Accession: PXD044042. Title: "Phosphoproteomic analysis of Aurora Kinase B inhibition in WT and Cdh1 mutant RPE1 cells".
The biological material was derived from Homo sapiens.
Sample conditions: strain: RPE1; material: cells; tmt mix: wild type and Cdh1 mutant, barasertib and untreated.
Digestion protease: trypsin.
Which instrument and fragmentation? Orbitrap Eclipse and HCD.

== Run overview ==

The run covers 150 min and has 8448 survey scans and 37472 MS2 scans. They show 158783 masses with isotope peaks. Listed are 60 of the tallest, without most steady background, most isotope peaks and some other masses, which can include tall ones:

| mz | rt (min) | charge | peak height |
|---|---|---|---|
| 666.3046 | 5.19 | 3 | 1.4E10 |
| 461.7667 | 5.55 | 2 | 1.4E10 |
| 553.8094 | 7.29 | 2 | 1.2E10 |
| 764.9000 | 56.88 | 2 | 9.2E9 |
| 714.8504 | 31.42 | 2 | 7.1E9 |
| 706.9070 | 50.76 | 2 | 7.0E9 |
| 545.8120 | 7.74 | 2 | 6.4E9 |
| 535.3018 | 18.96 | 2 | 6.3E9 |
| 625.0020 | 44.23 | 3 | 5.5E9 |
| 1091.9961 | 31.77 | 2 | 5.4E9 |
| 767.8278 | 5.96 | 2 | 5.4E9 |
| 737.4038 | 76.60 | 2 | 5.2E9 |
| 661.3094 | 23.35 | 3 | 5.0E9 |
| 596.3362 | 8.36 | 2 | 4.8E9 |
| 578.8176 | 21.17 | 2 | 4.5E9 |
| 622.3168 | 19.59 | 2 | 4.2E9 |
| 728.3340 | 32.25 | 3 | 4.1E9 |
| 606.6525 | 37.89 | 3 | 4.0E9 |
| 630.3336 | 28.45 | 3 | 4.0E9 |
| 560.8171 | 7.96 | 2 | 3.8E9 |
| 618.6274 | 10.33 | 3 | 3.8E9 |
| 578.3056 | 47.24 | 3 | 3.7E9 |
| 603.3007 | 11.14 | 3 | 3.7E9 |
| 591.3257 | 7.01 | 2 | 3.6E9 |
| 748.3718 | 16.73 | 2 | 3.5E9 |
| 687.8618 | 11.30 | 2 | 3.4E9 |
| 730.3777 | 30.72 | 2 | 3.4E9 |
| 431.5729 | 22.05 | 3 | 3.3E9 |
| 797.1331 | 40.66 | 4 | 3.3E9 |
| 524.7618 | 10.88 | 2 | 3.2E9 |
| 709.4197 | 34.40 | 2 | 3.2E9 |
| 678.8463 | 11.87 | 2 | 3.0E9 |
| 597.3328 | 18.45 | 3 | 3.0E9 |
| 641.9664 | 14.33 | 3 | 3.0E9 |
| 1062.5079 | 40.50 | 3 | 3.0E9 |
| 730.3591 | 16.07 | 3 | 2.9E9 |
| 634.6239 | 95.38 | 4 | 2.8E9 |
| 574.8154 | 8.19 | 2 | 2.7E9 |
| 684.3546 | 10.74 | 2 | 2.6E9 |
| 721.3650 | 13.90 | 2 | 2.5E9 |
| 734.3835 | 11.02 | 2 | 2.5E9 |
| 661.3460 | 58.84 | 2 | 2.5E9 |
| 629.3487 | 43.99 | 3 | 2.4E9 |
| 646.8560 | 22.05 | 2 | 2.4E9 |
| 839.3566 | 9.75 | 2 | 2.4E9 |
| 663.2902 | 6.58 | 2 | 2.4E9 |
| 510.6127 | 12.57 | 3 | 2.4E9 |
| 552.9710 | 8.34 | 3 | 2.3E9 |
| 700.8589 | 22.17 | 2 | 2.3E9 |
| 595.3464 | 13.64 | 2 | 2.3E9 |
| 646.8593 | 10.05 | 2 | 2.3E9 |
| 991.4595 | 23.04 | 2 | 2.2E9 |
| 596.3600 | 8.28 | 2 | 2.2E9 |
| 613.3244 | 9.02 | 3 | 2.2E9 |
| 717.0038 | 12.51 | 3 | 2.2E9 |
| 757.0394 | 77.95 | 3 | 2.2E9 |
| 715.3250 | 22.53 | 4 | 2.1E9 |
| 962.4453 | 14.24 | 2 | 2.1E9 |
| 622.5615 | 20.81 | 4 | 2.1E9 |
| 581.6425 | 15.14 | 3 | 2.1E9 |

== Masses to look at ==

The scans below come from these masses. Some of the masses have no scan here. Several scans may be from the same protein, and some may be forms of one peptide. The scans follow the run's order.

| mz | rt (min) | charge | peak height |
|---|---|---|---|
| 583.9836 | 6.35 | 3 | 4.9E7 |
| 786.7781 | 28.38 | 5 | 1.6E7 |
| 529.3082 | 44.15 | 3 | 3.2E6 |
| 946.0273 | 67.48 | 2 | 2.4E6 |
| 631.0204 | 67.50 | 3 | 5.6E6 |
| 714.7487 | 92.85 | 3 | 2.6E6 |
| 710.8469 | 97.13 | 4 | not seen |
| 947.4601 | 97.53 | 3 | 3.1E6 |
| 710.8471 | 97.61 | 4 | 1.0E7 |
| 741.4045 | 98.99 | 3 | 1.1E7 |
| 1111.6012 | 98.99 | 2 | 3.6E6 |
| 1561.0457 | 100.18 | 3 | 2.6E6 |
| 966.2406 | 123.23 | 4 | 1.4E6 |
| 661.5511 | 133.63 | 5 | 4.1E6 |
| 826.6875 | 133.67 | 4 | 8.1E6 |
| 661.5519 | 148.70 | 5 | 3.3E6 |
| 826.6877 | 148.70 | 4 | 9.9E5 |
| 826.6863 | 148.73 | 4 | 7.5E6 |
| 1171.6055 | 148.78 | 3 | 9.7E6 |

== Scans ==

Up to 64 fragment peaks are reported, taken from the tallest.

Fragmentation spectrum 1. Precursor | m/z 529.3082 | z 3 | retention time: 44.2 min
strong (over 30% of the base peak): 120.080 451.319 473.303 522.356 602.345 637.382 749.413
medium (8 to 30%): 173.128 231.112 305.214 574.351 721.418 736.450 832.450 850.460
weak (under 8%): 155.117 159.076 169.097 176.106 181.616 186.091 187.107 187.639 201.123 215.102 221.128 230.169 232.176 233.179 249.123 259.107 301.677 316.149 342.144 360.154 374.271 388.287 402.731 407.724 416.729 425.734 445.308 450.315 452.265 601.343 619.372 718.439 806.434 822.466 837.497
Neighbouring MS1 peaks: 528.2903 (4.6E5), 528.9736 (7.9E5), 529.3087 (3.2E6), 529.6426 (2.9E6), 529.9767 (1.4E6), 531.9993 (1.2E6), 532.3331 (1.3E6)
Assignments: b(3) at 602.345; y(3) at 637.382; immonium F at 120.080; b(2) at 473.303; y(1) at 451.319; b(4) at 749.413; y(2) at 522.356; b(5)-H2O at 832.450; b(5) at 850.460; int(FT-H2O) at 231.112; whole tag at 305.214; a(3) at 574.351; int(TV-CO) at 173.128; y(4) at 736.450; a(4) at 721.418; a(2) at 445.308; y(3)-H2O at 619.372; int(FT) at 249.123; int(VD) at 215.102; int(TVD) at 316.149; int(TV) at 201.123; a(5) at 822.466; int(FT-CO) at 221.128; int(VD-CO) at 187.107; y(5) at 837.497; a(1) at 374.271; y(4)-H2O at 718.439
Proposed peptides:
1. (+304.21)-PAEFTVDAK(+304.21) | 0.99

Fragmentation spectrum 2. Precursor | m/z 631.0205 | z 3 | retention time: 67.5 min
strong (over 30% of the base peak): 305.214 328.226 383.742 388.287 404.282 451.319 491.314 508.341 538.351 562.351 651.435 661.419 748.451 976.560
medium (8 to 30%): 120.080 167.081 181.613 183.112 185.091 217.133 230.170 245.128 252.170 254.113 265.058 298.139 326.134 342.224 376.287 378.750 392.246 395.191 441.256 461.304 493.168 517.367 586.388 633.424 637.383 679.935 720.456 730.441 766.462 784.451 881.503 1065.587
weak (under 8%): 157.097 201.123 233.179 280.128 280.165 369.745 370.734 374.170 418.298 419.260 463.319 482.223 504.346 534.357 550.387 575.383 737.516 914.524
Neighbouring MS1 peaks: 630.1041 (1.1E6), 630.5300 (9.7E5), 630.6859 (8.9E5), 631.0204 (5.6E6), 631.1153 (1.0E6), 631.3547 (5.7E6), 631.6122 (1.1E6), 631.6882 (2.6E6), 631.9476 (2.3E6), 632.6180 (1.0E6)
Assignments: y(2) at 538.351; b(3) at 562.351; b(5) at 748.451; b(4) at 661.419; y(1) at 451.319; whole tag at 305.214; b(2) at 491.314; y(3) at 651.435; y(4) at 766.462; int(SP-H2O) at 167.081; b(1) at 392.246; int(PS(+79.97)LD) at 493.168; y(3)-H2O at 633.424; b(5)-H2O at 730.441; int(SP) at 185.091; int(LS-H2O) at 183.112; a(5) at 720.456; int(PS(+79.97)) at 265.058; int(SP-CO) at 157.097; a(2) at 463.319; b(7)-H3PO4 at 914.524; a(3) at 534.357; int(LS) at 201.123
Proposed peptides:
1. (+304.21)-SVAVSPS(+79.97)LDLSK(+304.21) | 0.85
2. (+304.21)-SVAVS(+79.97)PSLDLSK(+304.21) | 0.10
Localization is not certain.

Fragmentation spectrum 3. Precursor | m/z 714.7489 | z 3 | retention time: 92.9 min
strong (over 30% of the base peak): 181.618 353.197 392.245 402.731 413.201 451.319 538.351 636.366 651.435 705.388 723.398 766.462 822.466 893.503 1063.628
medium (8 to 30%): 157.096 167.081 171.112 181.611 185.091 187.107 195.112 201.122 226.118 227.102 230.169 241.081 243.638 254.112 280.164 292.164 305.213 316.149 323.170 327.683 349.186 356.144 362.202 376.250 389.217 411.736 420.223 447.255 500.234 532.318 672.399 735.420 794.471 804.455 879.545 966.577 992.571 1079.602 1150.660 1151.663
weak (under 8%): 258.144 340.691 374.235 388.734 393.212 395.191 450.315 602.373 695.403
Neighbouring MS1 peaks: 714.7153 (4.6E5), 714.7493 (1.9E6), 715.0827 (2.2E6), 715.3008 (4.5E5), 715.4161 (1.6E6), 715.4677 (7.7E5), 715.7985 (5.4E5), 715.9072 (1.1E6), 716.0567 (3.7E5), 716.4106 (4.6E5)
Compared with scan 2, this peptide measures about 251.19 Da heavier. Recurring here: that scan's b(1), y(1), y(2), y(3) and y(4).
Assignments: y(2) at 538.351; b(4)-H2O at 705.388; b(4) at 723.398; b(6) at 893.503; b(1) at 392.245; y(1) at 451.319; y(4) at 766.462; y(3) at 651.435; b(5) at 822.466; int(PSLD) at 413.201; y(7) at 1063.628; b(3) at 636.366; b(7) at 992.571; int(SP) at 185.091; int(SP-H2O) at 167.081; int(SP-CO) at 157.096; y(5) at 879.545; whole tag at 305.213; b(8) at 1079.602; y(6) at 966.577; b(5)-H2O at 804.455; int(SL) at 201.122; int(SLD) at 316.149; y(8) 13C at 1151.663; y(8) at 1150.660; int(SV) at 187.107; a(5) at 794.471; y(7)(2+) at 532.318; int(VA) at 171.112; a(4) at 695.403; int(SVA) at 258.144
Proposed peptides:
1. (+304.21)-SPFSVAVSPSLDLSK(+304.21) | 0.99

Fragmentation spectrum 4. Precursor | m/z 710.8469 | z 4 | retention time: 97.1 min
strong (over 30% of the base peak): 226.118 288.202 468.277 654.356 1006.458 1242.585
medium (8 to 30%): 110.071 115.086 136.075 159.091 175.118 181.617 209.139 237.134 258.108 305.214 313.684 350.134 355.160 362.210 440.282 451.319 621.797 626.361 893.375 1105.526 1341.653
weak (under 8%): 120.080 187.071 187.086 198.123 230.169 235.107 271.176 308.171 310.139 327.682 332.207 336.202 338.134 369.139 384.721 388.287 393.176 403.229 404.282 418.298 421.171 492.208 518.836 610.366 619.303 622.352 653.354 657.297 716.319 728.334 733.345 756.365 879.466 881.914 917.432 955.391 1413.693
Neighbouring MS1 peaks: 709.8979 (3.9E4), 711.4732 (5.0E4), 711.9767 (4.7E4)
Assignments: b(1) at 468.277; b(2) at 654.356; y(2) at 288.202; y(8) at 1006.458; int(PQ) at 226.118; y(10) at 1242.585; y(9) at 1105.526; immonium W at 159.091; a(2) at 626.361; a(1) at 440.282; immonium H at 110.071; whole tag at 305.214; y(7) at 893.375; y(1) at 175.118; int(PQE) at 355.160; immonium Y at 136.075; int(VH) at 237.134; int(QE) at 258.108; int(VH-CO) at 209.139; y(10)(2+) at 621.797; int(GEY) at 350.134; y(11) at 1341.653; int(GE) at 187.071; int(AGEY) at 421.171; b(4) at 879.466; y(6) at 733.345; int(PQ-CO) at 198.123; int(VHV) at 336.202; int(AVH) at 308.171; y(5) at 619.303; y(3) at 403.229; int(YA) at 235.107; y(2)-NH3 at 271.176; y(6)-NH3 at 716.319
Proposed peptides:
1. (+304.21)-YWPQEAGEYAVHVLC(+57.02)NSEDIR | 0.99

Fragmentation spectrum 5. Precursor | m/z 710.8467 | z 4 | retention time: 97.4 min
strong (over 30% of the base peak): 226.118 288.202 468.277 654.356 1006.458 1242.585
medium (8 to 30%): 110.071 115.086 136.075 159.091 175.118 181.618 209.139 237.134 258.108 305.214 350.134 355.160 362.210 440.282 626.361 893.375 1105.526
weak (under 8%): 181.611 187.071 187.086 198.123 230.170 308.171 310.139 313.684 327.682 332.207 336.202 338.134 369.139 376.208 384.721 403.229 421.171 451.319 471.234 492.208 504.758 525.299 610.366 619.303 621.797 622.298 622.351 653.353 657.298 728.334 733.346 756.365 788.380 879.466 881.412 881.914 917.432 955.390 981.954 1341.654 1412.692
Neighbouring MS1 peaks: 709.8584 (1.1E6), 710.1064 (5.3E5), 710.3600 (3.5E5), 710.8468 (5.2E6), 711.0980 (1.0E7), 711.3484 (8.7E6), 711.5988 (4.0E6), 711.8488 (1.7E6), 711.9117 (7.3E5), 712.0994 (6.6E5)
Same precursor as scan 4 and at about the same time. The peaks in common include that scan's y(5), y(6), y(7), y(8), y(9), y(10), y(10)(2+) and y(11).
Assignments: b(1) at 468.277; b(2) at 654.356; y(2) at 288.202; y(8) at 1006.458; int(PQ) at 226.118; y(10) at 1242.585; immonium W at 159.091; y(9) at 1105.526; a(2) at 626.361; a(1) at 440.282; y(7) at 893.375; immonium H at 110.071; int(PQE) at 355.160; y(1) at 175.118; immonium Y at 136.075; int(VH) at 237.134; int(QE) at 258.108; int(GEY) at 350.134; int(VH-CO) at 209.139; whole tag at 305.214; int(GE) at 187.071; int(AGEY) at 421.171; y(10)(2+) 13C at 622.298; y(11) at 1341.654; y(6) at 733.346; y(10)(2+) at 621.797; y(15)(2+) 13C at 881.914; b(4) at 879.466; int(PQ-CO) at 198.123; y(3) at 403.229; y(15)(2+) at 881.412; int(AVH) at 308.171; y(13)(2+) at 788.380; int(VHV) at 336.202; int(YAVH) at 471.234; y(12) at 1412.692; y(5) at 619.303
Proposed peptides:
1. (+304.21)-YWPQEAGEYAVHVLC(+57.02)NSEDIR | 0.99

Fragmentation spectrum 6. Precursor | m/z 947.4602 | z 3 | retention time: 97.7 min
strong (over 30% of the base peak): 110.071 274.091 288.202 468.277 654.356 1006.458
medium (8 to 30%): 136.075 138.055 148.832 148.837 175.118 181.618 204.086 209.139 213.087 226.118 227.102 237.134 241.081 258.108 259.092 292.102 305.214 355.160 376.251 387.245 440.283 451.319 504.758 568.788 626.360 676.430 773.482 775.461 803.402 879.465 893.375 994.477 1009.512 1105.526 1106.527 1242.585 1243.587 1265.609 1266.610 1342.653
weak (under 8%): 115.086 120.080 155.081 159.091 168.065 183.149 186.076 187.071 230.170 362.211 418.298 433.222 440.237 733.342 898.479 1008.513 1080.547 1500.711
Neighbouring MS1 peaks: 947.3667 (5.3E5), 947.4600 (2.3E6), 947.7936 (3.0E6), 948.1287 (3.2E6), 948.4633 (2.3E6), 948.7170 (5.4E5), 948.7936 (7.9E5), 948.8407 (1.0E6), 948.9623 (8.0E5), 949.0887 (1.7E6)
Same neutral mass as scan 4, at another charge. Recurring here: that scan's b(4), y(1), y(2), y(6), y(7), y(8), y(9) and y(10).
Assignments: y(2) at 288.202; b(2) at 654.356; b(1) at 468.277; immonium H at 110.071; y(8) at 1006.458; immonium Y at 136.075; y(9) 13C at 1106.527; y(1) at 175.118; int(PQ) at 226.118; y(9) at 1105.526; int(PQE) at 355.160; whole tag at 305.214; int(VH) at 237.134; int(VH-CO) at 209.139; y(10) at 1242.585; a(2) at 626.360; y(7) at 893.375; b(8) 13C at 1266.610; b(4) at 879.465; a(1) at 440.283; int(QE) at 258.108; b(8) at 1265.609; int(GE) at 187.071; immonium W at 159.091; y(6) at 733.342; b(5) at 1008.513
Proposed peptides:
1. (+304.21)-YWPQEAGEYAVHVLC(+57.02)NSEDIR | 0.99

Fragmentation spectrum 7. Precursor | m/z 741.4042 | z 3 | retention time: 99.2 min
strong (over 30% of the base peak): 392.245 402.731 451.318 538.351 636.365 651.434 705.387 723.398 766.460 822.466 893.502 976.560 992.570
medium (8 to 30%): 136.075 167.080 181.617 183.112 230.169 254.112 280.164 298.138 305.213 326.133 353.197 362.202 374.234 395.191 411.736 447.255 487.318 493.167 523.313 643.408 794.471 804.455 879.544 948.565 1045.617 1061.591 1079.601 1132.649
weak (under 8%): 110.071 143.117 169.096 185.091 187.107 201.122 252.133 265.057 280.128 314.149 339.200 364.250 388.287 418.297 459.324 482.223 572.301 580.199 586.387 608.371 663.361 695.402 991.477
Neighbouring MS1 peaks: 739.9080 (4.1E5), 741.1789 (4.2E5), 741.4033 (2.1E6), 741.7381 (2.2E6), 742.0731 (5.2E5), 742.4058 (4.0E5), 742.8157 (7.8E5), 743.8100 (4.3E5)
Compared with scan 3, this peptide measures about 79.97 Da heavier. The peaks in common include that scan's b(6), b(7), b(8), y(1), y(2), y(3), y(4) and y(5). Moved by the same mass, divided by the ion's charge: that scan's y(7)(2+) to 572.301.
Assignments: y(2) at 538.351; b(6) at 893.502; b(4) at 723.398; b(4)-H2O at 705.387; b(1) at 392.245; b(5) at 822.466; y(1) at 451.318; y(3) at 651.434; y(4) at 766.460; b(7) at 992.570; b(3) at 636.365; y(7)-H3PO4 at 1045.617; b(8) at 1079.601; whole tag at 305.213; int(SP-H2O) at 167.080; y(6)-H3PO4 at 948.565; y(5) at 879.544; a(5) at 794.471; b(8)-H2O at 1061.591; b(5)-H2O at 804.455; int(PS(+79.97)LD) at 493.167; y(7)-H3PO4(2+) at 523.313; y(8)-H3PO4 at 1132.649; int(LS-H2O) at 183.112; int(PS(+79.97)) at 265.057; int(SV-H2O) at 169.096; int(SP) at 185.091; a(1) at 364.250; a(3) at 608.371; y(7)(2+) at 572.301; int(LS) at 201.122; int(SV) at 187.107; a(4) at 695.402
Proposed peptides:
1. (+304.21)-SPFSVAVSPS(+79.97)LDLSK(+304.21) | 0.99

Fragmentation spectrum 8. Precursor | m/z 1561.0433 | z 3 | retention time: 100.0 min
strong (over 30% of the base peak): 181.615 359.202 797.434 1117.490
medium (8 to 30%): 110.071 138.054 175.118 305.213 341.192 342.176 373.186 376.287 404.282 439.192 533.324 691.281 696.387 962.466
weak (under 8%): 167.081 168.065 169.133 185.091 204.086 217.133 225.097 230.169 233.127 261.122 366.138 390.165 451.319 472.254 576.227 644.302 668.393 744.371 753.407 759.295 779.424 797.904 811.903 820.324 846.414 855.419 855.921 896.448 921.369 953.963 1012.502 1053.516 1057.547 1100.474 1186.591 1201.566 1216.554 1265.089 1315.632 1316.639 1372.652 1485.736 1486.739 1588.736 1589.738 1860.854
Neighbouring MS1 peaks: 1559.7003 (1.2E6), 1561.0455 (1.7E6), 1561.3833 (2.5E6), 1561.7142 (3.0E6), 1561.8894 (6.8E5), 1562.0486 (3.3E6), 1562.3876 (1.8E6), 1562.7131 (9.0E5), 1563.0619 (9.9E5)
Assignments: y(3) at 359.202; y(10) at 1117.490; b(4) at 797.434; b(1) at 404.282; b(2) at 533.324; b(3) at 696.387; y(1) at 175.118; y(6) at 691.281; immonium H at 110.071; b(14)(2+) at 962.466; int(PFQ) at 373.186; a(1) at 376.287; y(3)-H2O at 341.192; whole tag at 305.213; int(HSVD) at 439.192; y(3)-NH3 at 342.176; b(9) at 1372.652; b(10) 13C at 1486.739; b(10) at 1485.736; y(8) at 921.369; y(14) 13C at 1589.738; b(11)(2+) at 811.903; b(12)(2+) 13C at 855.921; a(3) at 668.393; y(11) at 1216.554; b(12)(2+) at 855.419; b(12)-H2O(2+) at 846.414; int(HS) at 225.097; b(4)-H2O at 779.424; b(7) at 1186.591; int(SP) at 185.091; int(PFQV) at 472.254; int(PYE) at 390.165; int(PY) at 261.122; y(14) at 1588.736; b(6) at 1057.547; y(7) at 820.324; int(PY-CO) at 233.127; b(16)-H2O(2+) at 1053.516; int(SP-H2O) at 167.081; b(8) 13C at 1316.639; b(8) at 1315.632; int(PYEEG) at 576.227; b(18)(2+) at 1201.566
Proposed peptides:
1. (+304.21)-VEYTPYEEGLHSVDVTYDGSPVPSS(+79.97)PFQVPVTEGC(+57.02)DPSR | 0.55
2. (+304.21)-VEYTPYEEGLHSVDVTYDGS(+79.97)PVPSSPFQVPVTEGC(+57.02)DPSR | 0.25
3. (+304.21)-VEYTPYEEGLHSVDVTYDGSPVPS(+79.97)SPFQVPVTEGC(+57.02)DPSR | 0.10
Localization is not certain.

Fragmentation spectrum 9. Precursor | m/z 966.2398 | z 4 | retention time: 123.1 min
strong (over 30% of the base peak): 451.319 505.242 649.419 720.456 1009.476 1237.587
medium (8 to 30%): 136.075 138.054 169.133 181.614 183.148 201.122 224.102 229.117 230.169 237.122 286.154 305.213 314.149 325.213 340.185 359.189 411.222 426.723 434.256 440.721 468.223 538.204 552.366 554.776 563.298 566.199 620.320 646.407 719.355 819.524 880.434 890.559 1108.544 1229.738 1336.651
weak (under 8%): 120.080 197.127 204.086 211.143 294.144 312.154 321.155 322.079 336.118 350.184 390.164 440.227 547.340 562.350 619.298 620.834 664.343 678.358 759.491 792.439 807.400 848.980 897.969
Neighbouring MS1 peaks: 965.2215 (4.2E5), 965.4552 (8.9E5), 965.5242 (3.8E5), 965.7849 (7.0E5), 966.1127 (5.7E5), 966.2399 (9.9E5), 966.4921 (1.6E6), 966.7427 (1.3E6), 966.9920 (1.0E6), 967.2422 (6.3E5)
Assignments: y(3) at 649.419; b(6) at 1009.476; y(4) at 720.456; y(1) at 451.319; b(8) at 1237.587; b(7) at 1108.544; b(3) at 620.320; b(5) at 880.434; int(PLEA) at 411.222; b(1) at 434.256; b(9) at 1336.651; y(2) at 552.366; int(PLE) at 340.185; immonium Y at 136.075; y(9) at 1229.738; y(3)(2+) at 325.213; int(EV) at 229.117; b(2) at 563.298; y(6) at 890.559; int(VT) at 201.122; y(5) at 819.524; int(PGS(+79.97)PF) at 566.199; int(VP-CO) at 169.133; whole tag at 305.213; int(PL-CO) at 183.148; int(PYE) at 390.164; int(PL) at 211.143; int(PGS(+79.97)) at 322.079; y(14)-H3PO4(2+) at 848.980; int(VP) at 197.127; immonium F at 120.080; int(YDG) at 336.118; y(14)(2+) at 897.969
Proposed peptides:
1. (+304.21)-EEGPYEVEVTYDGVPVPGS(+79.97)PFPLEAVAPTK(+304.21) | 0.99

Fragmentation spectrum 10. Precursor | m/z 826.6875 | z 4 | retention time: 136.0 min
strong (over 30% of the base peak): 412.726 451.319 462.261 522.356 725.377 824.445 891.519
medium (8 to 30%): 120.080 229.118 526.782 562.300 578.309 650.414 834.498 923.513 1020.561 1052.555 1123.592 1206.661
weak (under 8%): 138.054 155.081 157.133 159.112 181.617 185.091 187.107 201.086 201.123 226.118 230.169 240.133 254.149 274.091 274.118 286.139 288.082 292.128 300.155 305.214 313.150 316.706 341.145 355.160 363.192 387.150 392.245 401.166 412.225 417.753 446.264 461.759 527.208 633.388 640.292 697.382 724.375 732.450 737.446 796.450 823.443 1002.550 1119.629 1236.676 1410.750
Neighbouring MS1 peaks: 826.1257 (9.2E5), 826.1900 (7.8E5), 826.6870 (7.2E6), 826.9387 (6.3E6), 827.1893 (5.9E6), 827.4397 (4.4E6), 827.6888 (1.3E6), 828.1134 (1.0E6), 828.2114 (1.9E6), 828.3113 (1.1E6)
Assignments: b(5) at 824.445; b(4) at 725.377; y(2) at 522.356; y(1) at 451.319; y(6) at 891.519; b(3) at 578.309; b(6) at 923.513; b(8) at 1123.592; y(5) at 834.498; b(7) at 1052.555; y(7) at 1020.561; int(VE) at 229.118; immonium F at 120.080; y(3) at 650.414; y(9) at 1206.661; y(4) at 737.446; y(11) at 1410.750; y(5)(2+) at 417.753; int(IGDD) at 401.166; y(7)-H2O at 1002.550; y(3)-NH3 at 633.388; a(5) at 796.450; b(9) at 1236.676; int(GDD) at 288.082; y(8) at 1119.629; int(VEA) at 300.155; a(4) at 697.382; y(6)(2+) at 446.264; int(GP) at 155.081; whole tag at 305.214; int(IGD) at 286.139; int(SV) at 187.107; int(VE-CO) at 201.123; int(GFS-H2O) at 274.118; int(GFS) at 292.128; b(1) at 392.245; int(EA) at 201.086; int(SV-CO) at 159.112; int(PS) at 185.091; int(GDDV) at 387.150; int(PSQ) at 313.150
Proposed peptides:
1. (+304.21)-SADFVVEAIGDDVGTLGFSVEGPSQAK(+304.21) | 0.99

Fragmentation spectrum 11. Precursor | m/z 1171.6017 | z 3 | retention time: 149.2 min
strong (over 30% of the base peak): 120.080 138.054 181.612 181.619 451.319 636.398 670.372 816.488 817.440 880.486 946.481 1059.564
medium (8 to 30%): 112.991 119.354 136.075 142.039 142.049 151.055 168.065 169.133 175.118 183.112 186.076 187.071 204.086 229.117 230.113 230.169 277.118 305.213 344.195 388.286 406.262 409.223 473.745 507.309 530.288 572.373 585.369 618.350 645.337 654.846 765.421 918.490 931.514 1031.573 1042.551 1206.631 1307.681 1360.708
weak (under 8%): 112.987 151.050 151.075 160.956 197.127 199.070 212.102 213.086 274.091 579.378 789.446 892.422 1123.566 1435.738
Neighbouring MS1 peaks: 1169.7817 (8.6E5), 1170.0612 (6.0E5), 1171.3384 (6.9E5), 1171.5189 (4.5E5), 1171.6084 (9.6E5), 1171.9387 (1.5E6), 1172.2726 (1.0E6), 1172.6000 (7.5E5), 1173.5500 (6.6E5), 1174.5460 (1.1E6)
Assignments: b(5) at 946.481; b(6) at 1059.564; y(5)-CH4SO at 816.488; y(1) at 451.319; b(3) at 670.372; immonium F at 120.080; y(5) at 880.486; b(4) at 817.440; y(3) at 636.398; b(7) at 1206.631; b(8) at 1307.681; b(2) at 507.309; y(4)-H2O at 765.421; b(9)-H2O at 1360.708; b(1) at 406.262; immonium Y at 136.075; whole tag at 305.213; int(GE) at 187.071; int(EV) at 229.117; int(FE) at 277.118; a(6) at 1031.573; y(6)-CH4SO at 931.514; a(5) at 918.490; int(TAG) at 230.113; y(2) at 579.378; b(10) at 1435.738; int(TAG-H2O) at 212.102; int(DP) at 213.086; a(4) at 789.446; y(7) at 1123.566
Proposed peptides:
1. (+304.21)-TTYFEIFTAGAGTGEVEVVIQDPM(+15.99)GQK(+304.21) | 0.90

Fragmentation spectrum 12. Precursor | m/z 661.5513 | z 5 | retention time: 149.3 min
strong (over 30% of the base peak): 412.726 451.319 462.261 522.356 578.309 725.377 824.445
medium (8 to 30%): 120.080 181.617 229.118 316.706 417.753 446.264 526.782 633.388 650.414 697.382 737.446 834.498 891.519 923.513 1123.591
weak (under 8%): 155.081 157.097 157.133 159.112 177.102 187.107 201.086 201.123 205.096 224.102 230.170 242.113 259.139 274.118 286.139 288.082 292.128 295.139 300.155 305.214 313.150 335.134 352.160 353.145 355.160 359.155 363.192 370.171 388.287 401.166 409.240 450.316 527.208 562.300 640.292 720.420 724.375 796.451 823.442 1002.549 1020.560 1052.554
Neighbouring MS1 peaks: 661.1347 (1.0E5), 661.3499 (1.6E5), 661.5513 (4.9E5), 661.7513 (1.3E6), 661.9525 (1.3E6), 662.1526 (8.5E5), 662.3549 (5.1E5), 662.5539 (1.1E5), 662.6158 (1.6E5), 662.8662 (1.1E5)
The same neutral mass as scan 10, in a different charge state, but 13 min later. The peaks in common include scan 10's y(2), y(3), y(4), y(5), y(5)(2+), y(6), y(6)(2+) and y(7).
Assignments: b(4) at 725.377; b(5) at 824.445; y(2) at 522.356; y(1) at 451.319; b(3) at 578.309; immonium F at 120.080; int(VE) at 229.118; y(6) at 891.519; b(6) at 923.513; y(5) at 834.498; y(3) at 650.414; y(5)(2+) at 417.753; y(4) at 737.446; y(3)-NH3 at 633.388; y(6)(2+) at 446.264; a(4) at 697.382; b(8) at 1123.591; b(7) at 1052.554; int(VEA) at 300.155; y(7) at 1020.560; int(GFS-H2O) at 274.118; int(IGDD) at 401.166; int(GP) at 155.081; int(GDD) at 288.082; int(SV) at 187.107; a(5) at 796.451; whole tag at 305.214; int(GFS) at 292.128; int(SV-CO) at 159.112; int(GPSQ) at 370.171; int(PSQ) at 313.150; int(VG) at 157.097; int(VE-CO) at 201.123; y(5)-NH3(2+) at 409.240; int(IGD) at 286.139; int(GF-CO) at 177.102; y(4)-NH3 at 720.420; int(GPS) at 242.113; int(GPS-H2O) at 224.102; int(PSQ-H2O) at 295.139; int(EA) at 201.086; int(GF) at 205.096; y(7)-H2O at 1002.549
Proposed peptides:
1. (+304.21)-SADFVVEAIGDDVGTLGFSVEGPSQAK(+304.21) | 0.99

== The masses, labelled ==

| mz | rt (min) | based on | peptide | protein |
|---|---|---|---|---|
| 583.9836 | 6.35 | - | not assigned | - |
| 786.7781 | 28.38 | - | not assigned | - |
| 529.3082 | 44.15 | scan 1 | (+304.21)-PAEFTVDAK(+304.21) | FLNA |
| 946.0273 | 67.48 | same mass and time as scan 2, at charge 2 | (+304.21)-SVAVSPS(+79.97)LDLSK(+304.21) (site uncertain) | FLNA |
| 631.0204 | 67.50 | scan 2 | (+304.21)-SVAVSPS(+79.97)LDLSK(+304.21) (site uncertain) | FLNA |
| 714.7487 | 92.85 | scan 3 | (+304.21)-SPFSVAVSPSLDLSK(+304.21) | FLNA |
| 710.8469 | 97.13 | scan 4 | (+304.21)-YWPQEAGEYAVHVLC(+57.02)NSEDIR | FLNA |
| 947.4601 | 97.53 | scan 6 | (+304.21)-YWPQEAGEYAVHVLC(+57.02)NSEDIR | FLNA |
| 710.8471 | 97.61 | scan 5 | (+304.21)-YWPQEAGEYAVHVLC(+57.02)NSEDIR | FLNA |
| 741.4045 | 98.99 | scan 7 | (+304.21)-SPFSVAVSPS(+79.97)LDLSK(+304.21) | FLNA |
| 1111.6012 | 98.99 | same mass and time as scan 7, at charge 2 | (+304.21)-SPFSVAVSPS(+79.97)LDLSK(+304.21) | FLNA |
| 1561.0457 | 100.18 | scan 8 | (+304.21)-VEYTPYEEGLHSVDVTYDGSPVPSS(+79.97)PFQVPVTEGC(+57.02)DPSR (site uncertain) | FLNA |
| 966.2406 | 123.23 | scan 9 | (+304.21)-EEGPYEVEVTYDGVPVPGS(+79.97)PFPLEAVAPTK(+304.21) | FLNA |
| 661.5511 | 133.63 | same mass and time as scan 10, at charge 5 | (+304.21)-SADFVVEAIGDDVGTLGFSVEGPSQAK(+304.21) | FLNA |
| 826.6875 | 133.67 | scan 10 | (+304.21)-SADFVVEAIGDDVGTLGFSVEGPSQAK(+304.21) | FLNA |
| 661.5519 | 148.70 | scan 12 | (+304.21)-SADFVVEAIGDDVGTLGFSVEGPSQAK(+304.21) | FLNA |
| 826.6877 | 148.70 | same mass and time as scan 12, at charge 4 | (+304.21)-SADFVVEAIGDDVGTLGFSVEGPSQAK(+304.21) | FLNA |
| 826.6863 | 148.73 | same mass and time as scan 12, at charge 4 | (+304.21)-SADFVVEAIGDDVGTLGFSVEGPSQAK(+304.21) | FLNA |
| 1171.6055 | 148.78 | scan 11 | (+304.21)-TTYFEIFTAGAGTGEVEVVIQDPM(+15.99)GQK(+304.21) | FLNA |

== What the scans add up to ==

- Scans 1, 2, 3, 4, 5, 6, 7, 8, 9, 10, 11 and 12: 8 peptides of Filamin-A (FLNA, P21333). These scans cover residues 401-427, 594-620, 635-655, 692-700, 959-973, 1037-1066 and 1319-1357 of its 2647 residues.